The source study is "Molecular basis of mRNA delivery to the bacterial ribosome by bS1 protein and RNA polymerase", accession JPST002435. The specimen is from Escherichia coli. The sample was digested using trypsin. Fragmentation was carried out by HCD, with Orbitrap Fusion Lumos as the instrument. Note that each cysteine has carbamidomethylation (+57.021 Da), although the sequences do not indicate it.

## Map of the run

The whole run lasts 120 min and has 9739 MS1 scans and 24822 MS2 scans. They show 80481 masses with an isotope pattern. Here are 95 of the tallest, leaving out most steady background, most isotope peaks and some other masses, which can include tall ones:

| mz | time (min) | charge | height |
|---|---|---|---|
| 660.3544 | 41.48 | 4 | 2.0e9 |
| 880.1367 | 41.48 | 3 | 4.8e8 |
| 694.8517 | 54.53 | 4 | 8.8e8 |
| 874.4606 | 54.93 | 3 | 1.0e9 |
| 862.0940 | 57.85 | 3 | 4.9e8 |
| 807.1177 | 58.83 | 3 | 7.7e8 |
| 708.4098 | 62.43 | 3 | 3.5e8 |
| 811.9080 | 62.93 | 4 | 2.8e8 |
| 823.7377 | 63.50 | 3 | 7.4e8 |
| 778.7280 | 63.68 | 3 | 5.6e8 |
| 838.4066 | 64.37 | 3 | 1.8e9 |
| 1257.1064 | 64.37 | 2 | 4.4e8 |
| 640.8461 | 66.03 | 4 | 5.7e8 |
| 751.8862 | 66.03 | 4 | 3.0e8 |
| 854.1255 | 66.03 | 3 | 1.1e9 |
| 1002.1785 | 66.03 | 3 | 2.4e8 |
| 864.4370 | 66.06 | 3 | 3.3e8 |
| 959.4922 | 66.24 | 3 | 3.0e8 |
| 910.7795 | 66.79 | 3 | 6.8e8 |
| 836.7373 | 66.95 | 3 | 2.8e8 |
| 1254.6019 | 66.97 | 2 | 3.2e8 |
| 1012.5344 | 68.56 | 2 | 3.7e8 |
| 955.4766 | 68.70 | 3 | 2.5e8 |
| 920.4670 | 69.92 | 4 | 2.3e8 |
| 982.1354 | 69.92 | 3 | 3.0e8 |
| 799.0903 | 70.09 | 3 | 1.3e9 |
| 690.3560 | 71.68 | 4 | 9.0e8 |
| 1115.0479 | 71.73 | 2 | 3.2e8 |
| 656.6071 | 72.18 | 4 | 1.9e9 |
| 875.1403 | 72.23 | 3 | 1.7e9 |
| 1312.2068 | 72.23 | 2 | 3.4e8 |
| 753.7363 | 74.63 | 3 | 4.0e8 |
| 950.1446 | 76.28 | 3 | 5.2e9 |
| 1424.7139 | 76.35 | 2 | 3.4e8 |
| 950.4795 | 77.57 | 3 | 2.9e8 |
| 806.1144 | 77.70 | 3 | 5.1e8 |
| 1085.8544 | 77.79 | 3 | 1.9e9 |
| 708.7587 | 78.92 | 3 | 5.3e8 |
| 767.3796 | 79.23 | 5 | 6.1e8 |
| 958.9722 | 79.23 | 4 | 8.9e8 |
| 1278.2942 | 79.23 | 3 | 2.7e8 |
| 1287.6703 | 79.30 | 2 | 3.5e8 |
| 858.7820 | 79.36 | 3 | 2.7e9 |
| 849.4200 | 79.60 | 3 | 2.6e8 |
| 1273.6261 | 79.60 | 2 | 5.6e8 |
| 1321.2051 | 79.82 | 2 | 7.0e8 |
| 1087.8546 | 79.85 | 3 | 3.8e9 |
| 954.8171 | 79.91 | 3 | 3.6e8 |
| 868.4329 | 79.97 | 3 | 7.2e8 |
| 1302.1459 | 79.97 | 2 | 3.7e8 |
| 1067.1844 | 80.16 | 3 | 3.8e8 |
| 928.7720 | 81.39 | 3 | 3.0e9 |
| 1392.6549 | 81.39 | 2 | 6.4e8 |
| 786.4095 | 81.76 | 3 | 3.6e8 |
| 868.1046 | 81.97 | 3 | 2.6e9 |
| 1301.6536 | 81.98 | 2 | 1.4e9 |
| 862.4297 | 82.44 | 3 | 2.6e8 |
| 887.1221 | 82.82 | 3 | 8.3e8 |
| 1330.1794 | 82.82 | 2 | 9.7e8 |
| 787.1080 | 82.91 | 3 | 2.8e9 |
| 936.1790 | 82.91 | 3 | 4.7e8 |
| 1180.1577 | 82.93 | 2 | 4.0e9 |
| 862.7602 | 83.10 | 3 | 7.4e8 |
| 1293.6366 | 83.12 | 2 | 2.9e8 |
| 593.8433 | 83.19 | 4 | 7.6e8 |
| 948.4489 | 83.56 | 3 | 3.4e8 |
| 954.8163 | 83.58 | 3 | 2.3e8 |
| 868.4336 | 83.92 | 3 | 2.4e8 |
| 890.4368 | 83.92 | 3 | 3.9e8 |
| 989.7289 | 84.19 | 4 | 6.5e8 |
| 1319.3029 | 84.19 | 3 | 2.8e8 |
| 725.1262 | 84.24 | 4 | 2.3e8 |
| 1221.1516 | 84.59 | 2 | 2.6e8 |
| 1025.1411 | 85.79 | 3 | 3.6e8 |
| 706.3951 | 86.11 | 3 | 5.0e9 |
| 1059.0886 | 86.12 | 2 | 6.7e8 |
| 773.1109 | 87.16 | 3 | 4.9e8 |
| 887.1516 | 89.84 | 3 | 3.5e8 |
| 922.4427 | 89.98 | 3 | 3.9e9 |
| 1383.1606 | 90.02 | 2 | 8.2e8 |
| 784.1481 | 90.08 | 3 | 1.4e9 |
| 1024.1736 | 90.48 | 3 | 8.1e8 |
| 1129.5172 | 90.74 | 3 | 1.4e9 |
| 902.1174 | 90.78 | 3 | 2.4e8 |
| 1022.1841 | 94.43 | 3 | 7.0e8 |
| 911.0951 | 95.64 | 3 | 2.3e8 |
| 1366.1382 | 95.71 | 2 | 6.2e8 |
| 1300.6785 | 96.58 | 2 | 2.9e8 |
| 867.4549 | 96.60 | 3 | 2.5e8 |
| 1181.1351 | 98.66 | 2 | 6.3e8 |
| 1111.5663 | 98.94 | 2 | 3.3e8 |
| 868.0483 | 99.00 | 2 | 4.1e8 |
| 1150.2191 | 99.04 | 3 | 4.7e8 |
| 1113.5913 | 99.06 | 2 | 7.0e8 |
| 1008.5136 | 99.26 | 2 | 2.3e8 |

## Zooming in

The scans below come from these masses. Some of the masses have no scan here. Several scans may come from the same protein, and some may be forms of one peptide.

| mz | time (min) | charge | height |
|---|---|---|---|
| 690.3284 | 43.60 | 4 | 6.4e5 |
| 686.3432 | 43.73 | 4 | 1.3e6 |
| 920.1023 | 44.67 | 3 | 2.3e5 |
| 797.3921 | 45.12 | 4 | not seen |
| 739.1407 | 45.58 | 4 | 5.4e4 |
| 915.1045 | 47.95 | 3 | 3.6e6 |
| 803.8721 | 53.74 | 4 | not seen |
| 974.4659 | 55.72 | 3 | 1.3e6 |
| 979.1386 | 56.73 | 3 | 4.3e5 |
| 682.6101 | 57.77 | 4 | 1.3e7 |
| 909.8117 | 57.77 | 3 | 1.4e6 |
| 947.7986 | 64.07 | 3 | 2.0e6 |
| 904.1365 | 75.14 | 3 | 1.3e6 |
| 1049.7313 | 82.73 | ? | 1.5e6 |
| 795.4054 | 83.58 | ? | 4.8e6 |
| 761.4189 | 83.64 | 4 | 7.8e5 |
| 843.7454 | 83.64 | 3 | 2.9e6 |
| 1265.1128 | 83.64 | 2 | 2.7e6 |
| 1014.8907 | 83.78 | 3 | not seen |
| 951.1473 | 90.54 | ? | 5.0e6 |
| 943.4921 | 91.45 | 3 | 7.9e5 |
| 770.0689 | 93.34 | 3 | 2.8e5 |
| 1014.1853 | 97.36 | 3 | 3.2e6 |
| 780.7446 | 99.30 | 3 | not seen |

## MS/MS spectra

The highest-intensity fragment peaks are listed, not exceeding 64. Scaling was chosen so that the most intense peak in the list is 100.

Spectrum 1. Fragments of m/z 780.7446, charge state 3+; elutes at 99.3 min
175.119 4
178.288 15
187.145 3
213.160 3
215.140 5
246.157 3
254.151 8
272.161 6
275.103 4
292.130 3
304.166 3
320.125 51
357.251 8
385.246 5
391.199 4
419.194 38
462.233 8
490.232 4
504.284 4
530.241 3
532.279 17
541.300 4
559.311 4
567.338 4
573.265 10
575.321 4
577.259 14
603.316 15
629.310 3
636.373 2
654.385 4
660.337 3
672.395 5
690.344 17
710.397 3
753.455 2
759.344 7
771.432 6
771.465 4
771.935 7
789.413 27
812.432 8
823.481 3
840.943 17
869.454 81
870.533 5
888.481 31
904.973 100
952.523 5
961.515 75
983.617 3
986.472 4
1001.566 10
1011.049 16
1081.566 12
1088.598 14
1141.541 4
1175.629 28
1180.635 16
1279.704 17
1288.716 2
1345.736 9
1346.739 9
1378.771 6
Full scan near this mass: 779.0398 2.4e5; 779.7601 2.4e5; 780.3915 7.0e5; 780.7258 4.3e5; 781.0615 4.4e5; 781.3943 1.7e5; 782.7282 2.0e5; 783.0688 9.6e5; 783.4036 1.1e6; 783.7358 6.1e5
First choice: DGFVIAGGGGMVVVEELE[Methyl]HALAR
Confidence: 0.90
Competing matches: none in contention
Protein: 3-oxoacyl-[acyl-carrier-protein] synthase 1 (fabB, P0A953)
Identified fragments:
y1 175.119
internal VI 213.160
y2 246.157
a3 292.130
internal GFV 304.166
b3 320.125
a4 391.199
b4 419.194
a5 504.284
b5 532.279
y5 567.338
a6 575.321
b6 603.316
b7 660.337
y6 710.397
y15^2+ 812.432
y7 823.481
y16^2+ 840.943
y17^2+ 869.454
y18^2+ 904.973
y8 952.523
y19^2+ 961.515
y20^2+ 1011.049
y9 1081.566
y10 1180.635
y11 1279.704
y12 1378.771

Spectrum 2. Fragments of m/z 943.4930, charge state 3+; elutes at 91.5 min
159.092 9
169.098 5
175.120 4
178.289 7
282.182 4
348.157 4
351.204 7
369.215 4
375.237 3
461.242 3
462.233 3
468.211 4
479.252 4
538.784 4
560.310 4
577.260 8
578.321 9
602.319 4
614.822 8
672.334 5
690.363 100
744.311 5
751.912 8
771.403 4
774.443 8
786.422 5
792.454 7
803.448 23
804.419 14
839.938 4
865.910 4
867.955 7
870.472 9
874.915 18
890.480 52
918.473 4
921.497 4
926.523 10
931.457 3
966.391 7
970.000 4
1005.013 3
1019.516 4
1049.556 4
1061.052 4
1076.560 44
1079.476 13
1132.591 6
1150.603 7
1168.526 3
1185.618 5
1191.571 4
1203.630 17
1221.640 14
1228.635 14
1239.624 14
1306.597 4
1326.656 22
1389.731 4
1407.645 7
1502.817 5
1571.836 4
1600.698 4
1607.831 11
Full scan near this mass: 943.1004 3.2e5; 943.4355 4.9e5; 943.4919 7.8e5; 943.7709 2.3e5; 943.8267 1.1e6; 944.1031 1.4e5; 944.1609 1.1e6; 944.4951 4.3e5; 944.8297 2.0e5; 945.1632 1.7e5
First choice: YTTLVTIEQTAPAISYWSLPSMTVR
Confidence: 0.99
Competing matches: none in contention
Protein: Uncharacterized protein YqiB (yqiB, P0ADU9)
Identified fragments:
Imm-W 159.092
internal AP 169.098
y1 175.120
internal PAI 282.182
b3-H2O 348.157
internal PAIS 369.215
y3 375.237
b4-H2O 461.242
b4 479.252
y9^2+ 538.784
b5-H2O 560.310
b5 578.321
y6 690.363
b7-H2O 774.443
y7-NH3 786.422
b7 792.454
y7 803.448
y14^2+ 804.419
y15^2+ 839.938
y8 890.480
b8 921.497
b9 1049.556
y9 1076.560
b10-H2O 1132.591
b10 1150.603
b11-H2O 1203.630
b11 1221.640
y10 1239.624
y11 1326.656
b13 1389.731
b14 1502.817
b15-H2O 1571.836
y14 1607.831

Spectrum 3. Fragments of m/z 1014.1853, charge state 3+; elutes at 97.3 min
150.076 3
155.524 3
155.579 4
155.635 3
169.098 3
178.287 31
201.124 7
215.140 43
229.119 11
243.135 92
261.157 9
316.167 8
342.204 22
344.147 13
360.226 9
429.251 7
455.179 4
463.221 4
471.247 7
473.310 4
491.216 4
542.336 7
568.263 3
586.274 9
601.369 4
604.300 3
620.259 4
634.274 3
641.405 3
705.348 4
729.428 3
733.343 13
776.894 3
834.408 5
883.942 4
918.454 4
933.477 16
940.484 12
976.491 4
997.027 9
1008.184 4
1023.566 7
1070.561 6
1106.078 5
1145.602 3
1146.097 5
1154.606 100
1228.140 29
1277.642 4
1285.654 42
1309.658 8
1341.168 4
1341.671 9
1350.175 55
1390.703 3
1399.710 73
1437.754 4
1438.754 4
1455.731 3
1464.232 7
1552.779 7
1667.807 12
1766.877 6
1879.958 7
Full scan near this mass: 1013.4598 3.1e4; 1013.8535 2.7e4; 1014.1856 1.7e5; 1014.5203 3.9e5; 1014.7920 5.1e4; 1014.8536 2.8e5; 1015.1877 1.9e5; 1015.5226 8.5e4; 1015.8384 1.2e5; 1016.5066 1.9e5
First choice: IEVEDFPAFILVDDKGNDFFQQIVNK
Confidence: 0.99
Competing matches: none in contention
Protein: Fumarate hydratase class I, anaerobic (fumB, P14407)
Identified fragments:
internal PA 169.098
internal EV-CO 201.124
a2 215.140
internal EV 229.119
b2 243.135
y2 261.157
internal FPA 316.167
b3 342.204
internal VED 344.147
y3 360.226
internal PAFI 429.251
b4 471.247
y4 473.310
internal VEDF 491.216
internal PAFIL 542.336
b5-H2O 568.263
b5 586.274
y5 601.369
internal PAFILV 641.405
a6 705.348
y6 729.428
b6 733.343
y13^2+ 776.894
y14^2+ 834.408
y15^2+ 883.942
y24^3+ 933.477
y16^2+ 940.484
y25^3+ 976.491
y17^2+ 997.027
p-H2O^3+ 1008.184
y8 1023.566
y18^2+ 1070.561
y19^2+ 1106.078
y20-H2O^2+ 1145.602
y20-NH3^2+ 1146.097
y20^2+ 1154.606
y21^2+ 1228.140
y22^2+ 1285.654
y11 1309.658
b23^2+ 1341.168
y23-NH3^2+ 1341.671
y23^2+ 1350.175
b24^2+ 1390.703
y24^2+ 1399.710
y12 1437.754
y12 isotope 1438.754
y25-NH3^2+ 1455.731
y25^2+ 1464.232
y13 1552.779
y14 1667.807
y15 1766.877
y16 1879.958

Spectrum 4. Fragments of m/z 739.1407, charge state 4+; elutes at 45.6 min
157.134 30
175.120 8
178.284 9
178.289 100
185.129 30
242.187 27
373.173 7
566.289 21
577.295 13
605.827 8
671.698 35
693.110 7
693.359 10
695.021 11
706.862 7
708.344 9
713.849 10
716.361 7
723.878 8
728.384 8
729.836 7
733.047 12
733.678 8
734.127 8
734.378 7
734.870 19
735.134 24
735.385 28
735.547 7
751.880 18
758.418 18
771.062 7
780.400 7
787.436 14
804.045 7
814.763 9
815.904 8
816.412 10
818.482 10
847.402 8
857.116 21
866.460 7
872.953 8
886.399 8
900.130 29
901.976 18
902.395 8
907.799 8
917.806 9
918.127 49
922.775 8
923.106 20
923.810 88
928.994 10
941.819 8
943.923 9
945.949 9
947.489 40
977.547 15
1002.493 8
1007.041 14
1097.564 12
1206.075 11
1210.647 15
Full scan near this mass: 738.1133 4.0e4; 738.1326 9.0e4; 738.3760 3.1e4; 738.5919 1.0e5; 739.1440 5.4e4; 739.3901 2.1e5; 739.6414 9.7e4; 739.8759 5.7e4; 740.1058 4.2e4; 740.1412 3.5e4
First choice: LAAEQGRLEEIIQAHDGHNLNVQLER
Confidence: 0.90
Competing matches: none in contention
Protein: Energy-dependent translational throttle protein EttA (ettA, P0A9W4)
Identified fragments:
a2 157.134
y1 175.120
b2 185.129
b11^2+ 605.827
y24^4+ 693.110
y24^4+ isotope 693.359
b19^3+ 695.021
y12^2+ 716.361
y13^2+ 751.880
y6 758.418
y14^2+ 815.904
y14^2+ isotope 816.412
y22^3+ 857.116
y23^3+ 900.130
y24^3+ 923.810
y16^2+ 928.994
y25^3+ 947.489
b10 1097.564
b11 1210.647

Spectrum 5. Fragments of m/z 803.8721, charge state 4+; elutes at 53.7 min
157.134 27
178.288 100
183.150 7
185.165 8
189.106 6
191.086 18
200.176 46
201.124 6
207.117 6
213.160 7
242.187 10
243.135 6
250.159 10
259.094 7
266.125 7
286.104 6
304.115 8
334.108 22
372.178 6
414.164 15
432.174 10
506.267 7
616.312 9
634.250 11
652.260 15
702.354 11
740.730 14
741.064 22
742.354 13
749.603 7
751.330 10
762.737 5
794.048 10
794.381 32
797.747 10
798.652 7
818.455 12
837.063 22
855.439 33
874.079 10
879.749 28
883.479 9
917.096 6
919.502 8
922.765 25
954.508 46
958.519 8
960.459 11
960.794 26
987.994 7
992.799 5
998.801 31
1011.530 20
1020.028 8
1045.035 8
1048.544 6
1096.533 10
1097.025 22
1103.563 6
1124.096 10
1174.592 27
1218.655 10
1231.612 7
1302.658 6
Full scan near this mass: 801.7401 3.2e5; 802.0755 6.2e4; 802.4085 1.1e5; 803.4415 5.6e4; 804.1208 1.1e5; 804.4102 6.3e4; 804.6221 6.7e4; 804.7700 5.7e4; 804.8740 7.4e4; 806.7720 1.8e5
First choice: GAHIYAEIVGYGATSDGADMVAPSGEGAVRCM
Confidence: 0.90
Competing matches: none in contention
Protein: 3-oxoacyl-[acyl-carrier-protein] synthase 1 (fabB, P0A953)
Identified fragments:
b3 266.125
internal TSD-H2O 286.104
internal TSD 304.115
b10^2+ 506.267
b12^2+ 616.312
b14^2+ 702.354
b7 742.354
b16-H2O^2+ 794.381
b8 855.439
b9 954.508
b10 1011.530
b11 1174.592
b12 1231.612
b13 1302.658

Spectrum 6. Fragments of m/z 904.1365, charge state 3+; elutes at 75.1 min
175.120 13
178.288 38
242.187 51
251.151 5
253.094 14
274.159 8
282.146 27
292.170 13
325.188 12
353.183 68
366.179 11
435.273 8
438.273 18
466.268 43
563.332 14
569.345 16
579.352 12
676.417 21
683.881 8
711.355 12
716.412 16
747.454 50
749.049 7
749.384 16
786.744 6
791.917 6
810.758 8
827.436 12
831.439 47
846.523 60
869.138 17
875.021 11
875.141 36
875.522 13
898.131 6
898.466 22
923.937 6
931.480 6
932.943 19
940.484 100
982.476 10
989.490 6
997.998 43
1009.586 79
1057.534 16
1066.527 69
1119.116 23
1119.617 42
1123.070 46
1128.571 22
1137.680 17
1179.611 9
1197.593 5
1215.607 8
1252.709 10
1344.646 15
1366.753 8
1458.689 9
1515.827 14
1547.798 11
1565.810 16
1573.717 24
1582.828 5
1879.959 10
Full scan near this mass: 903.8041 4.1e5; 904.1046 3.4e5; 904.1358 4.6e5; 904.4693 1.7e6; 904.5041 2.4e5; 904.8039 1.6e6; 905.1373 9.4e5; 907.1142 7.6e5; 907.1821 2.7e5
First choice: [Gln->pyro-Glu]-QVAAILHDPEASENDKYVALQFLR
Confidence: 0.99
Competing matches: none in contention
Protein: Fumarate hydratase class I, anaerobic (fumB, P14407)
Identified fragments:
y1 175.120
internal LH 251.151
internal HD 253.094
b3 282.146
a4 325.188
b4 353.183
internal LHD 366.179
y3 435.273
a5 438.273
b5 466.268
y4 563.332
y9^2+ 569.345
b6 579.352
y5 676.417
y11^2+ 683.881
b7 716.412
y6 747.454
y13^2+ 791.917
y14^2+ 827.436
b8 831.439
y7 846.523
p-H2O^3+ 898.131
p-NH3^3+ 898.466
b17-H2O^2+ 923.937
y16-H2O^2+ 931.480
b17^2+ 932.943
y16^2+ 940.484
b18^2+ 982.476
y17-NH3^2+ 989.490
y17^2+ 997.998
y8 1009.586
b10 1057.534
y18^2+ 1066.527
y19^2+ 1123.070
b11 1128.571
y9 1137.680
y20^2+ 1179.611
b12-H2O 1197.593
b12 1215.607
y10 1252.709
b13 1344.646
y11 1366.753
b14 1458.689
y13-NH3 1565.810
b15 1573.717
y13 1582.828
y16 1879.959

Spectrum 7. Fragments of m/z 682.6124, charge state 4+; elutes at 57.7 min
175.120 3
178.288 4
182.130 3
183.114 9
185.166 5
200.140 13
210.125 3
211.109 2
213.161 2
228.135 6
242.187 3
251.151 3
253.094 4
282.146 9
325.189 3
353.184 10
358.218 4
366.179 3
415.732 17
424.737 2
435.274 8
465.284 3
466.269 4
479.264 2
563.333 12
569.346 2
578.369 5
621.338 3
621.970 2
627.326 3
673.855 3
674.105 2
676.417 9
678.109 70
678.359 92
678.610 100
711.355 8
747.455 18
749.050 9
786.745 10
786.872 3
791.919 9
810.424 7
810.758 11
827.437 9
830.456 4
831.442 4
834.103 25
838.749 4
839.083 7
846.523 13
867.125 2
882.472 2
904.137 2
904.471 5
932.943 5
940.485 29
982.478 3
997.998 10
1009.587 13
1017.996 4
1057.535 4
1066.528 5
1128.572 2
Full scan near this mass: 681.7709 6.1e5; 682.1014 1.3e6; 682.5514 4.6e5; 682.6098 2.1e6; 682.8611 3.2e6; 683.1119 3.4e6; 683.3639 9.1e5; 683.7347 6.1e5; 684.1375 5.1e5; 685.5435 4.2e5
Relative to scan 6, this peptide measures about 17.03 Da heavier. The peaks in common include scan 6's y7, y8, y9^2+, y13^2+, y14^2+, y16^2+, y17^2+ and y18^2+.
First choice: QVAAILHDPEASENDKYVALQFLR
Confidence: 0.99
Competing matches: none in contention
Protein: Fumarate hydratase class I, anaerobic (fumB, P14407)
Identified fragments:
y1 175.120
a2 200.140
b2-H2O 210.125
b2-NH3 211.109
b2 228.135
internal LH 251.151
internal HD 253.094
b3-NH3 282.146
b4-NH3 353.184
b7-H2O^2+ 358.218
internal LHD 366.179
b8-H2O^2+ 415.732
b8^2+ 424.737
y3 435.274
b5-H2O 465.284
b5-NH3 466.269
internal ILHD 479.264
y4 563.333
y9^2+ 569.346
b6-H2O 578.369
y16^3+ 627.326
y5 676.417
p-H2O^4+ 678.109
p-NH3^4+ 678.359
p-NH3^4+ isotope 678.610
y18^3+ 711.355
y6 747.455
y19^3+ 749.050
y20^3+ 786.745
b15-H2O^2+ 786.872
y13^2+ 791.919
y21^3+ 810.424
y21^3+ isotope 810.758
y14^2+ 827.437
b8-H2O 830.456
b8-NH3 831.442
y22^3+ 834.103
y7 846.523
y23^3+ 867.125
b17-NH3^2+ 932.943
y16^2+ 940.485
b18-NH3^2+ 982.478
y17^2+ 997.998
y8 1009.587
b19-NH3^2+ 1017.996
b10-NH3 1057.535
y18^2+ 1066.528
b11-NH3 1128.572

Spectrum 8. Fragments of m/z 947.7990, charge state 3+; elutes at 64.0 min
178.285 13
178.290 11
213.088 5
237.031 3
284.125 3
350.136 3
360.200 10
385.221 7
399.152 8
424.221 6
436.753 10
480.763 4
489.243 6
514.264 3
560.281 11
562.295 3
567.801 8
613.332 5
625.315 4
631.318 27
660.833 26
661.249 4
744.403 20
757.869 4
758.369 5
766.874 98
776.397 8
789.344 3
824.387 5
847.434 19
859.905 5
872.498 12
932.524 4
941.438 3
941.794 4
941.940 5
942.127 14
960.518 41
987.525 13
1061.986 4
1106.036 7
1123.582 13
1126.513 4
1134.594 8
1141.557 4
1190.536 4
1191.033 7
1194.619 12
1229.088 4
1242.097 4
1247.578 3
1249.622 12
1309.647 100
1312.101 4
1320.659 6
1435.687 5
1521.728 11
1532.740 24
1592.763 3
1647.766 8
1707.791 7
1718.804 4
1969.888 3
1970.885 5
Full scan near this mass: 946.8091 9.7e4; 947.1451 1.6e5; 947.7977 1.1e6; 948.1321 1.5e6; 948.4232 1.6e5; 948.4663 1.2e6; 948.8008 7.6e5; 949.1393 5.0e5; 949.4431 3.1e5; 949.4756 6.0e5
First choice: RLDEVYALYADPDADFDKLAAEQGR
Confidence: 0.99
Competing matches: none in contention
Protein: Energy-dependent translational throttle protein EttA (ettA, P0A9W4)
Identified fragments:
internal DP 213.088
internal ADP 284.125
internal YAD 350.136
y3 360.200
b3 385.221
internal ADPD 399.152
b7^2+ 424.221
y8^2+ 436.753
b8^2+ 480.763
y4 489.243
b4 514.264
y5 560.281
b9^2+ 562.295
y10^2+ 567.801
b5 613.332
y11^2+ 625.315
y6 631.318
y12^2+ 660.833
internal PDADFD 661.249
y7 744.403
y14-H2O^2+ 757.869
y14-H2O^2+ isotope 758.369
y14^2+ 766.874
b6 776.397
y15^2+ 824.387
b7 847.434
y16^2+ 859.905
y8 872.498
a8 932.524
y17^2+ 941.438
p-H2O^3+ 941.794
y17^2+ isotope 941.940
p-NH3^3+ 942.127
b8 960.518
y9 987.525
b19^2+ 1106.036
b9 1123.582
y10 1134.594
b20^2+ 1141.557
b10 1194.619
y22^2+ 1229.088
y11 1249.622
b11 1309.647
y12 1320.659
y13 1435.687
b13 1521.728
y14 1532.740
b14 1592.763
y15 1647.766
b15 1707.791
y16 1718.804
b17 1969.888
b17 isotope 1970.885

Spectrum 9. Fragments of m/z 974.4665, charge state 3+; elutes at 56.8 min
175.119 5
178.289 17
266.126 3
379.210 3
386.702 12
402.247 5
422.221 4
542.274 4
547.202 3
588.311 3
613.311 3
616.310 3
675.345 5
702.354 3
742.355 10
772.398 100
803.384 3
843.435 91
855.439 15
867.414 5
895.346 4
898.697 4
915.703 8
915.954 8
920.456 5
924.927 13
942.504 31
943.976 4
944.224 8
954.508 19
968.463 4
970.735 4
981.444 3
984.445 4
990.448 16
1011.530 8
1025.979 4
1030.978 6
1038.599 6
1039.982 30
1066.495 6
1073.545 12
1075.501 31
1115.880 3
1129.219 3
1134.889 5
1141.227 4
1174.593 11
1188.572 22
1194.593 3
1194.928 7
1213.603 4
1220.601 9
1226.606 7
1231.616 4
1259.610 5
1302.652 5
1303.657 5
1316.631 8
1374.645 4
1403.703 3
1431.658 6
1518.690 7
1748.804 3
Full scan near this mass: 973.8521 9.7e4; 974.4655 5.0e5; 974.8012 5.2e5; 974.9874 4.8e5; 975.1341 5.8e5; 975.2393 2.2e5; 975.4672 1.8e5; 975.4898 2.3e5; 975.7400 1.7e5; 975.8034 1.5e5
Relative to scan 5, this peptide measures about 291.08 Da lighter. Shared peaks include scan 5's b8, b9, b10, b11, b12, b12^2+, b13 and b14^2+.
First choice: GAHIYAEIVGYGATSDGADMVAPSGEGAVR
Confidence: 0.99
Competing matches: none in contention
Protein: 3-oxoacyl-[acyl-carrier-protein] synthase 1 (fabB, P0A953)
Identified fragments:
y1 175.119
b3 266.126
b4 379.210
y8^2+ 386.702
y4 402.247
y9^2+ 422.221
b5 542.274
y6 588.311
b6 613.311
b12^2+ 616.310
y7 675.345
b14^2+ 702.354
b7 742.355
y8 772.398
b16^2+ 803.384
y9 843.435
b8 855.439
b18^2+ 867.414
b19^2+ 924.927
y10 942.504
b9 954.508
p-H2O^3+ 968.463
b20-H2O^2+ 981.444
y21^2+ 984.445
b20^2+ 990.448
b10 1011.530
b21-H2O^2+ 1030.978
b21^2+ 1039.982
b22-H2O^2+ 1066.495
y11 1073.545
b22^2+ 1075.501
b11 1174.593
y12 1188.572
b12-H2O 1213.603
b12 1231.616
y13 1259.610
b13 1302.652
b13 isotope 1303.657
y14 1316.631
b14 1403.703
y15 1431.658
y16 1518.690

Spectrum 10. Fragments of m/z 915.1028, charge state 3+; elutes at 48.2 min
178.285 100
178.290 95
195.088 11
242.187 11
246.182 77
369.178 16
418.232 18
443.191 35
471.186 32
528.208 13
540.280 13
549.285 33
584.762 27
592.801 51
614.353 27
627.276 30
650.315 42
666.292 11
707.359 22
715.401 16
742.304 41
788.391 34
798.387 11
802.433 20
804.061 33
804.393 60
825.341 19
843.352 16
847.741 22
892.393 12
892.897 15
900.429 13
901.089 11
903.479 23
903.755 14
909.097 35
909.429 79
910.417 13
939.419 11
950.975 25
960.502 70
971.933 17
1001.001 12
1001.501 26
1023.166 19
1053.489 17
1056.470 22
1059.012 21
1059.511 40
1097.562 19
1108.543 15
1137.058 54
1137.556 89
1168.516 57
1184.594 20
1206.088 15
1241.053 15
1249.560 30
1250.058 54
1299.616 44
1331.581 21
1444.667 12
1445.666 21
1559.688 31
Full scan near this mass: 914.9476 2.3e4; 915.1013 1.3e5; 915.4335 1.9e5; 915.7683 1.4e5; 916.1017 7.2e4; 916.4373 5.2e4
First choice: MAMHGVDTPIDYLN[Deamidated]SHGTSTPVGDVK
Confidence: 0.99
Competing matches: none in contention
Protein: 3-oxoacyl-[acyl-carrier-protein] synthase 1 (fabB, P0A953)
Identified fragments:
internal HG 195.088
y2 246.182
internal PVGD 369.178
y4 418.232
a4 443.191
b4 471.186
b5 528.208
y11-H2O^2+ 540.280
y11^2+ 549.285
b11^2+ 584.762
y12^2+ 592.801
y6 614.353
b6 627.276
y13^2+ 650.315
b12^2+ 666.292
y7 715.401
b7 742.304
y15^2+ 788.391
y8 802.433
y23^3+ 804.061
y23^3+ isotope 804.393
b8-H2O 825.341
b8 843.352
y24^3+ 847.741
b16^2+ 892.393
b16^2+ isotope 892.897
y9 903.479
p-H2O^3+ 909.097
p-NH3^3+ 909.429
y18^2+ 950.975
y10 960.502
y19^2+ 1001.501
b10 1053.489
b20-H2O^2+ 1056.470
y20^2+ 1059.012
y20^2+ isotope 1059.511
y11 1097.562
y21^2+ 1108.543
y22^2+ 1137.058
y22^2+ isotope 1137.556
b11 1168.516
y12 1184.594
b24-NH3^2+ 1241.053
b24^2+ 1249.560
b24^2+ isotope 1250.058
y13 1299.616
b12 1331.581
b13 1444.667
b14 1559.688

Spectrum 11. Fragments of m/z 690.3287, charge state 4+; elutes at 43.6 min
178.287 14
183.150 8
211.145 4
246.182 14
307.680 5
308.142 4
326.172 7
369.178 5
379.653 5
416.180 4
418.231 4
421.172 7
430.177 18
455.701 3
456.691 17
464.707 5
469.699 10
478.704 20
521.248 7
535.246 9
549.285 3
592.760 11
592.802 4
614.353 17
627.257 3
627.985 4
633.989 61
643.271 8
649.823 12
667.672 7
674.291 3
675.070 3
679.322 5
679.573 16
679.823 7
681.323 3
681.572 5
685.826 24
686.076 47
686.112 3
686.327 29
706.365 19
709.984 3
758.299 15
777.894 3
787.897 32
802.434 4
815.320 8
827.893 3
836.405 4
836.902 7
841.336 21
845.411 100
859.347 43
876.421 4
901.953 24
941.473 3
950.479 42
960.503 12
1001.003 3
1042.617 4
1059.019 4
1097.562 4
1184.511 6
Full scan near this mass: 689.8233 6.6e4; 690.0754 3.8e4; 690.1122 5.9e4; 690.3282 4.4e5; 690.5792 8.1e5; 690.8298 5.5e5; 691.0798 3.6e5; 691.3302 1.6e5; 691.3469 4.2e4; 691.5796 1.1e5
Relative to scan 10, the neutral mass is about 15.00 Da heavier. The peaks in common include scan 10's y2, y4, y6, y8, y10, y11, y11^2+ and y12^2+.
First choice: M[Oxidation]AMHGVDTPIDYLNSHGTSTPVGDVK
Confidence: 0.80
Competing matches: MAM[Oxidation]HGVDTPIDYLNSHGTSTPVGDVK (prob. 0.15)
Same sequence; the site is what is uncertain.
Protein: 3-oxoacyl-[acyl-carrier-protein] synthase 1 (fabB, P0A953)
Identified fragments for the leading candidate:
internal PI-CO 183.150
internal PI 211.145
y2 246.182
y6^2+ 307.680
internal PID 326.172
internal PVGD 369.178
b7^2+ 379.653
y4 418.231
b8-H2O^2+ 421.172
b8^2+ 430.177
b9-H2O^2+ 469.699
b9^2+ 478.704
b10^2+ 535.246
y11^2+ 549.285
b11^2+ 592.760
y12^2+ 592.802
y6 614.353
y18^3+ 633.989
b6 643.271
y13^2+ 649.823
y19^3+ 667.672
b12^2+ 674.291
p-H2O^4+ 685.826
p-NH3^4+ 686.076
p-NH3^4+ isotope 686.327
y14^2+ 706.365
b7 758.299
y15^2+ 787.897
y8 802.434
y16-H2O^2+ 836.405
y16-NH3^2+ 836.902
b8-H2O 841.336
y16^2+ 845.411
b8 859.347
y17^2+ 901.953
y18-H2O^2+ 941.473
y18^2+ 950.479
y10 960.503
y19^2+ 1001.003
y11 1097.562
b11 1184.511

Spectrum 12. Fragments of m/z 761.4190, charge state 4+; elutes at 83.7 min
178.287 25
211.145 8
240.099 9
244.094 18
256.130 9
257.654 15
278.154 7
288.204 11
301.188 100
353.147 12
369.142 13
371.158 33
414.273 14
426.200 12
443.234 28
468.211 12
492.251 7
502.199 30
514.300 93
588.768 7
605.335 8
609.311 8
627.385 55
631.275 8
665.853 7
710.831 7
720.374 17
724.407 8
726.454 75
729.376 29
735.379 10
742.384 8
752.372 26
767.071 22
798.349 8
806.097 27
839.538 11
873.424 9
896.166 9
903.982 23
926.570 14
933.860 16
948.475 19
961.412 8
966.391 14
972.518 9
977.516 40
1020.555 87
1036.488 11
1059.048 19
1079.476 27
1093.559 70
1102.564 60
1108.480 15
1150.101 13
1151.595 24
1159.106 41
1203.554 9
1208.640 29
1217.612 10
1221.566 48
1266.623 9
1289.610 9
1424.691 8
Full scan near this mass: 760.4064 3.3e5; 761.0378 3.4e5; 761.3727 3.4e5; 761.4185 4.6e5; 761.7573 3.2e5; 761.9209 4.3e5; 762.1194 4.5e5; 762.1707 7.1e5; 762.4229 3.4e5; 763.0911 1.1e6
First choice: DQIDAIYHQTGVRPLVFYSIVLPEIR
Confidence: 0.90
Competing matches: none in contention
Protein: Phosphoenolpyruvate synthase regulatory protein (ppsR, P0A8A6)
Identified fragments:
internal PL 211.145
b2 244.094
y4^2+ 257.654
y2 288.204
y4 514.300
y5 627.385
y6 726.454
b19^3+ 735.379
b21^3+ 806.097
y7 839.538
y23^3+ 896.166
b16^2+ 903.982
y8 926.570
y24^3+ 933.860
b17^2+ 977.516
b18^2+ 1059.048
b19-H2O^2+ 1093.559
b19^2+ 1102.564
b20-H2O^2+ 1150.101
b20^2+ 1159.106
b21^2+ 1208.640

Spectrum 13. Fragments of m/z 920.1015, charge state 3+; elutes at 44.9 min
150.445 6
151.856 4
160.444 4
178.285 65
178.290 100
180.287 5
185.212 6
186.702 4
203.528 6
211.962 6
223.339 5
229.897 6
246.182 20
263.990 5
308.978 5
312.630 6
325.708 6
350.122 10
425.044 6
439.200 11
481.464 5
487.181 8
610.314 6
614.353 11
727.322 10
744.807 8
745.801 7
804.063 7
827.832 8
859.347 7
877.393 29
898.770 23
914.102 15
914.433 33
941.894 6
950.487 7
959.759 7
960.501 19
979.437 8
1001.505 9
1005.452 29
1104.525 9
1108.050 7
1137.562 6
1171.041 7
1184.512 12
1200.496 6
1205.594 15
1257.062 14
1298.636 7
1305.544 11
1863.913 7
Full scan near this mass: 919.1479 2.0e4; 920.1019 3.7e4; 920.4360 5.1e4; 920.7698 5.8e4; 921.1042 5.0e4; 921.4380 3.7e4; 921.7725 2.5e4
First choice: MAM[Oxidation]HGVDTPIDYLNSHGTSTPVGDVK
Confidence: 0.50
Competing matches: M[Oxidation]AMHGVDTPIDYLNSHGTSTPVGDVK (prob. 0.40)
Same sequence; the site is what is uncertain.
Protein: 3-oxoacyl-[acyl-carrier-protein] synthase 1 (fabB, P0A953)
Identified fragments for the leading candidate:
y2 246.182
b3 350.122
b4 487.181
y6 614.353
b8 859.347
p-CH4SO^3+ 898.770
p-H2O^3+ 914.102
p-NH3^3+ 914.433
y18^2+ 950.487
y10 960.501
y21^2+ 1108.050
b22^2+ 1171.041
b11 1184.512
b24^2+ 1257.062
y13 1298.636

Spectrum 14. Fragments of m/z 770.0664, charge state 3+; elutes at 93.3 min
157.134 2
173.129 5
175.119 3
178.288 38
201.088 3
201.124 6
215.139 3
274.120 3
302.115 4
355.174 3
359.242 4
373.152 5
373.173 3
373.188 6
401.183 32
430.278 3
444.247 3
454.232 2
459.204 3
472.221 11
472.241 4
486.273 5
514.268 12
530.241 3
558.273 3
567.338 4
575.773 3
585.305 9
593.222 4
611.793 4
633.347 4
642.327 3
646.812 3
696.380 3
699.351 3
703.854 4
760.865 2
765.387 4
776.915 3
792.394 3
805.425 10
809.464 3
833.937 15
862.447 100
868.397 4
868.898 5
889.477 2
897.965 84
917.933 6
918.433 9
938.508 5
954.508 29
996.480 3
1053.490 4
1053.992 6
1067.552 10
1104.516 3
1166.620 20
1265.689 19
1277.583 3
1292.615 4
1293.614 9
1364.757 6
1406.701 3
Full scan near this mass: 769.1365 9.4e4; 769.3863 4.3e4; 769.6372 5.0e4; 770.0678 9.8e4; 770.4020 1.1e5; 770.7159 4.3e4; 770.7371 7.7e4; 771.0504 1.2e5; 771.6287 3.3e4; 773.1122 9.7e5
First choice: D[Dehydrated]GFVIAGGGGMVVVEELEHALAR
Confidence: 0.85
Competing matches: none in contention
Protein: 3-oxoacyl-[acyl-carrier-protein] synthase 1 (fabB, P0A953)
Identified fragments:
y1 175.119
a3 274.120
b3 302.115
y3 359.242
a4 373.188
b4 401.183
y4 430.278
a5 486.273
b5 514.268
y5 567.338
b6 585.305
y11^2+ 633.347
b7 642.327
y6 696.380
b8 699.351
y14^2+ 776.915
y15^2+ 805.425
y7 809.464
y16^2+ 833.937
y17^2+ 862.447
y18^2+ 897.965
y8 938.508
y19^2+ 954.508
y9 1067.552
y10 1166.620
y11 1265.689
y12 1364.757

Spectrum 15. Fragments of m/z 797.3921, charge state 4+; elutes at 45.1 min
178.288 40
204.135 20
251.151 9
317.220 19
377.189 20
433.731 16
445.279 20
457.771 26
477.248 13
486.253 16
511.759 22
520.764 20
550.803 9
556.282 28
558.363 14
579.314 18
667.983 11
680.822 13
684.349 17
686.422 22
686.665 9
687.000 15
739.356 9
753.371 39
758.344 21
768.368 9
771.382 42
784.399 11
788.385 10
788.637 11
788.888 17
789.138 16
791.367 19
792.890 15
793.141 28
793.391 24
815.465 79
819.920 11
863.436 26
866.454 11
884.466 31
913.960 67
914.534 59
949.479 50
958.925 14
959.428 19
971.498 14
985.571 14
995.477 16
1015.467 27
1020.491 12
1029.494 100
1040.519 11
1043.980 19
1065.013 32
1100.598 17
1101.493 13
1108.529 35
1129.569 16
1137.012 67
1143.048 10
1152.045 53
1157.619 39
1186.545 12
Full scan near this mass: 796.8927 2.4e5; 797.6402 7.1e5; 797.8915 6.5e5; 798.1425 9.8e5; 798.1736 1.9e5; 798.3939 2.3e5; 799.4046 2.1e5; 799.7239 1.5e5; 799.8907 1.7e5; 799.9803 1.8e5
First choice: IHGVNYSISSACATSAHCIGN[Deamidated]AVEQIQLGK
Confidence: 0.99
Competing matches: none in contention
Protein: 3-oxoacyl-[acyl-carrier-protein] synthase 1 (fabB, P0A953)
Identified fragments:
y2 204.135
b2 251.151
y3 317.220
b7-H2O^2+ 377.189
b8-H2O^2+ 433.731
y4 445.279
y8^2+ 457.771
b9-H2O^2+ 477.248
b9^2+ 486.253
b10-H2O^2+ 520.764
y10^2+ 550.803
b11-H2O^2+ 556.282
y5 558.363
y11^2+ 579.314
b13^2+ 680.822
b6 684.349
y6 686.422
y19^3+ 686.665
y19^3+ isotope 687.000
y21^3+ 739.356
b7-H2O 753.371
b22^3+ 758.344
y22^3+ 768.368
b7 771.382
y14^2+ 784.399
b23^3+ 791.367
p-H2O^4+ 792.890
p-NH3^4+ 793.141
p-NH3^4+ isotope 793.391
y7 815.465
y15^2+ 819.920
y16^2+ 863.436
b8-H2O 866.454
b8 884.466
y17^2+ 913.960
y8 914.534
y18^2+ 949.479
b18^2+ 958.925
b18^2+ isotope 959.428
b9 971.498
y9 985.571
b19^2+ 1015.467
y19-H2O^2+ 1020.491
y19^2+ 1029.494
b10-H2O 1040.519
b20^2+ 1043.980
y20^2+ 1065.013
y10 1100.598
b21^2+ 1101.493
y21^2+ 1108.529
b11 1129.569
b22^2+ 1137.012
y22-H2O^2+ 1143.048
y22^2+ 1152.045
y11 1157.619
b23^2+ 1186.545

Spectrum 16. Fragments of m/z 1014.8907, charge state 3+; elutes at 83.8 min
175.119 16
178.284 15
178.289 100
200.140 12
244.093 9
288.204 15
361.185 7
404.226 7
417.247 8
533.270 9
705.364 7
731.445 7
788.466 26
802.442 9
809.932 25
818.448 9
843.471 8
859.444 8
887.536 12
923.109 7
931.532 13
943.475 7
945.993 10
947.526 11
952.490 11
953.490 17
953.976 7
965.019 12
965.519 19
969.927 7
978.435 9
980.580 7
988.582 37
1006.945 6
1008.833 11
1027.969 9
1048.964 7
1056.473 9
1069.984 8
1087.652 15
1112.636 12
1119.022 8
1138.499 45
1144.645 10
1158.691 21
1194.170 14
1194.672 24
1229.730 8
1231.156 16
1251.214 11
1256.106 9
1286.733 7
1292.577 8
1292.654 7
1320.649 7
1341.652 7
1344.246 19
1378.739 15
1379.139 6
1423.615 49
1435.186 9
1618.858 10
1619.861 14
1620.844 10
First choice: DQIDAIYHQTGVRPLVFYSIVLPEIR
Confidence: 0.90
Competing matches: none in contention
Protein: Phosphoenolpyruvate synthase regulatory protein (ppsR, P0A8A6)
Identified fragments:
y1 175.119
b2 244.093
y2 288.204
y3 417.247
y19^2+ 1112.636
y20^2+ 1194.170
y20^2+ isotope 1194.672
b12 1341.652

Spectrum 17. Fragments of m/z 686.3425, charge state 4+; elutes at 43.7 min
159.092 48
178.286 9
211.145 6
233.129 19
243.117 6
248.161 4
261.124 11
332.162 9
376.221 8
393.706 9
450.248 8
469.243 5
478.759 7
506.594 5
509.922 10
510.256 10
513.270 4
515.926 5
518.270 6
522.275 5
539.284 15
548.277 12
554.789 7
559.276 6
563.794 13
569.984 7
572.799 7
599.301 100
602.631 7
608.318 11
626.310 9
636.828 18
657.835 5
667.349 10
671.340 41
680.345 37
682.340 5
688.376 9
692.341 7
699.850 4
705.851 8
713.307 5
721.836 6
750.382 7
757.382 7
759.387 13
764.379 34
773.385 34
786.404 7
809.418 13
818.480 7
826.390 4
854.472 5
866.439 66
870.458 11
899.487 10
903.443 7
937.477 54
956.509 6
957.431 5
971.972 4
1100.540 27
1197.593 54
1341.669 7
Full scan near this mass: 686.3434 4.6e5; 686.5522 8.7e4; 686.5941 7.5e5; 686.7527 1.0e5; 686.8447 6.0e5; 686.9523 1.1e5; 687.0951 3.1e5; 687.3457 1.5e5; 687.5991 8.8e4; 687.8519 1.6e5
First choice: NHGHIINIGSTAGSWPYAGGNVYGATK
Confidence: 0.99
Competing matches: none in contention
Protein: NADP-dependent 3-hydroxy acid dehydrogenase YdfG (ydfG, Q8X505)
Identified fragments:
Imm-W 159.092
internal PY-CO 233.129
y2 248.161
internal PY 261.124
internal PYA 332.162
y4 376.221
b7^2+ 393.706
b8^2+ 450.248
y10^2+ 469.243
b9^2+ 478.759
b10-H2O^2+ 513.270
b15^3+ 515.926
b10^2+ 522.275
y5 539.284
b16^3+ 548.277
b5 559.276
b11-H2O^2+ 563.794
b11^2+ 572.799
y12^2+ 599.301
b17^3+ 602.631
b12^2+ 608.318
b18^3+ 626.310
b13^2+ 636.828
y26^4+ 657.835
b14-H2O^2+ 671.340
b14^2+ 680.345
y13^2+ 692.341
b15^2+ 773.385
b7 786.404
y8 809.418
y9 866.439
b8 899.487
b17^2+ 903.443
y10 937.477
b9 956.509
y11 1100.540
y12 1197.593
b14-H2O 1341.669

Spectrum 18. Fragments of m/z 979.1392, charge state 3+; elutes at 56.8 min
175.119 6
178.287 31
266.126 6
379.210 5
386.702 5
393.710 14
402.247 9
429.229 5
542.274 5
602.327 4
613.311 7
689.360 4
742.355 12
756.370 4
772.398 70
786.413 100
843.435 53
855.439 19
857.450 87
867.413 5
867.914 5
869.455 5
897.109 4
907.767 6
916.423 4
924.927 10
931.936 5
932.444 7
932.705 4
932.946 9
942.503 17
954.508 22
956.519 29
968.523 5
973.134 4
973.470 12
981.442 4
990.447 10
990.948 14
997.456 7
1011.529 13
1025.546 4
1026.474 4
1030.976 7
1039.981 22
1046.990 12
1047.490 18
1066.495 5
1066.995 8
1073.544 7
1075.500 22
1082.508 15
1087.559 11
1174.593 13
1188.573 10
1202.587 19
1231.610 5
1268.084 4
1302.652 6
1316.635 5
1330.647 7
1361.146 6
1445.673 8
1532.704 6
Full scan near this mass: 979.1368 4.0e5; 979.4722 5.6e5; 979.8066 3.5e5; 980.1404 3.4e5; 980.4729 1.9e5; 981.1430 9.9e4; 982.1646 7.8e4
Compared with scan 9, this peptide measures about 14.02 Da heavier. The peaks in common include scan 9's b13, b18^2+, b19^2+, b20^2+, b21^2+, b22^2+, y1 and y4. Shifted by that mass, divided by the ion's charge: that scan's y6 to 602.327, y7 to 689.360, y8 to 786.413, y8^2+ to 393.710, y9 to 857.450.
First choice: GAHIYAEIVGYGATSDGADMVAPSGE[Methyl]GAVR
Confidence: 0.85
Competing matches: none in contention
Protein: 3-oxoacyl-[acyl-carrier-protein] synthase 1 (fabB, P0A953)
Identified fragments:
y1 175.119
b3 266.126
b4 379.210
y8^2+ 393.710
y4 402.247
y9^2+ 429.229
b5 542.274
y6 602.327
b6 613.311
y7 689.360
b7 742.355
y8 786.413
b8 855.439
y9 857.450
b18^2+ 867.413
b18^2+ isotope 867.914
b19^2+ 924.927
b9 954.508
y10 956.519
p-H2O^3+ 973.134
p-NH3^3+ 973.470
b20-H2O^2+ 981.442
b20^2+ 990.447
b20^2+ isotope 990.948
b10 1011.529
b21-H2O^2+ 1030.976
b21^2+ 1039.981
b22-H2O^2+ 1066.495
b22-H2O^2+ isotope 1066.995
b22^2+ 1075.500
y11 1087.559
b11 1174.593
y25-H2O^2+ 1188.573
y12 1202.587
b12 1231.610
b13 1302.652
y14 1330.647
y15 1445.673
y16 1532.704

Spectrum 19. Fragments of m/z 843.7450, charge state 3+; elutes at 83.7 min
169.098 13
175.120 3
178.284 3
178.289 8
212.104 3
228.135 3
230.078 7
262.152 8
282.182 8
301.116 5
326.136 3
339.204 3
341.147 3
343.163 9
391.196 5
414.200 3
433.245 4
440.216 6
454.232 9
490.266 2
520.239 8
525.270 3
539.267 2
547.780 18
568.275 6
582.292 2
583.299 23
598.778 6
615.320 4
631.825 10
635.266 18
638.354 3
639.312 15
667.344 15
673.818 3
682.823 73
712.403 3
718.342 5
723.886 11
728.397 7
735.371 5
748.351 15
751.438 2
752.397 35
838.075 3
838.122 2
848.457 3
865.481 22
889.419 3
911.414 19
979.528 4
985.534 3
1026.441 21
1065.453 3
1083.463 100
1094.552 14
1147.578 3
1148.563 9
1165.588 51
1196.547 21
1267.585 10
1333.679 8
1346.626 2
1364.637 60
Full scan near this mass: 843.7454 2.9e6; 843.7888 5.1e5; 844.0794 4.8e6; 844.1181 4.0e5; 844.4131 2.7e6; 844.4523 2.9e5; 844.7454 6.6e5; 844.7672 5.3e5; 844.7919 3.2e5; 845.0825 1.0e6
First choice: NPEVQALLNDAPALGDYLDEESR
Confidence: 0.90
Competing matches: PNEVQALLNDAPALGDYLDEESR (prob. 0.10)
These differ by one swap of neighbours.
Protein: Histidine--tRNA ligase (hisS, P60908)
Identified fragments for the leading candidate:
internal AP 169.098
y1 175.120
b2 212.104
internal VQ 228.135
internal ND 230.078
y2 262.152
internal PAL 282.182
internal NDA 301.116
internal PALG 339.204
b3 341.147
internal LND 343.163
y3 391.196
internal LNDA 414.200
b4 440.216
internal PEVQ 454.232
y4 520.239
internal PEVQA 525.270
b5 568.275
y10^2+ 598.778
y5 635.266
internal PEVQAL 638.354
b6 639.312
y12-H2O^2+ 673.818
y12^2+ 682.823
y13^2+ 718.342
b7-NH3 735.371
y6 748.351
b7 752.397
p-NH3^3+ 838.075
b8-NH3 848.457
b8 865.481
y16^2+ 889.419
y7 911.414
b9 979.528
y8 1026.441
y9-H2O 1065.453
y9 1083.463
b10 1094.552
b11-H2O 1147.578
b11-NH3 1148.563
b11 1165.588
y10 1196.547
y11 1267.585
b13 1333.679
y12-H2O 1346.626
y12 1364.637

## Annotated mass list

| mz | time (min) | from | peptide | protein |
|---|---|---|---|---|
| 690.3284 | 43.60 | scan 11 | M[Oxidation]AMHGVDTPIDYLNSHGTSTPVGDVK (site uncertain) | fabB |
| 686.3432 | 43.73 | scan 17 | NHGHIINIGSTAGSWPYAGGNVYGATK | ydfG |
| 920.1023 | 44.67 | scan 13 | MAM[Oxidation]HGVDTPIDYLNSHGTSTPVGDVK (site uncertain) | fabB |
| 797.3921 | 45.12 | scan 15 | IHGVNYSISSACATSAHCIGN[Deamidated]AVEQIQLGK | fabB |
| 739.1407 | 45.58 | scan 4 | LAAEQGRLEEIIQAHDGHNLNVQLER | ettA |
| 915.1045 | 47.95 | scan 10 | MAMHGVDTPIDYLN[Deamidated]SHGTSTPVGDVK | fabB |
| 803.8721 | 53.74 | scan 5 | GAHIYAEIVGYGATSDGADMVAPSGEGAVRCM | fabB |
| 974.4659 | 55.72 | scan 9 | GAHIYAEIVGYGATSDGADMVAPSGEGAVR | fabB |
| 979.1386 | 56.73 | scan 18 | GAHIYAEIVGYGATSDGADMVAPSGE[Methyl]GAVR | fabB |
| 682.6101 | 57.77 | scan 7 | QVAAILHDPEASENDKYVALQFLR | fumB |
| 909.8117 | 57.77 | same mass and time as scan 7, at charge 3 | QVAAILHDPEASENDKYVALQFLR | fumB |
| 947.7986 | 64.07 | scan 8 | RLDEVYALYADPDADFDKLAAEQGR | ettA |
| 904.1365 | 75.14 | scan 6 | [Gln->pyro-Glu]-QVAAILHDPEASENDKYVALQFLR | fumB |
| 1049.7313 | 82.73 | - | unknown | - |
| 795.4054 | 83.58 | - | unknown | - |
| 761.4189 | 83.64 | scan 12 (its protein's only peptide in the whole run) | DQIDAIYHQTGVRPLVFYSIVLPEIR | ppsR (rests on one peptide) |
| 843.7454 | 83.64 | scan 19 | NPEVQALLNDAPALGDYLDEESR | hisS |
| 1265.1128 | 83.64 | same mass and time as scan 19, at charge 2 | NPEVQALLNDAPALGDYLDEESR | hisS |
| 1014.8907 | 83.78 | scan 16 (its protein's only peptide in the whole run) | DQIDAIYHQTGVRPLVFYSIVLPEIR | ppsR (rests on one peptide) |
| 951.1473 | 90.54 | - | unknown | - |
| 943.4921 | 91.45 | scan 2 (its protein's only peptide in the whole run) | YTTLVTIEQTAPAISYWSLPSMTVR | yqiB (rests on one peptide) |
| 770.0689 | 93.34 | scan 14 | D[Dehydrated]GFVIAGGGGMVVVEELEHALAR | fabB |
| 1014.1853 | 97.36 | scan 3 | IEVEDFPAFILVDDKGNDFFQQIVNK | fumB |
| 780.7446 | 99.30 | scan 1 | DGFVIAGGGGMVVVEELE[Methyl]HALAR | fabB |

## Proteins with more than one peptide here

- Scans 1, 5, 9, 10, 11, 13, 14, 15 and 18: 5 peptides of 3-oxoacyl-[acyl-carrier-protein] synthase 1 (fabB, P0A953). These scans cover residues 152-181, 227-281 and 283-308 of its 406 residues.
- Scans 3, 6 and 7: 2 peptides of Fumarate hydratase class I, anaerobic (fumB, P14407). These scans cover residues 69-92 and 516-541 of its 548 residues.
- Scans 4 and 8: 2 peptides of Energy-dependent translational throttle protein EttA (ettA, P0A9W4). These scans cover residues 103-146 of its 555 residues.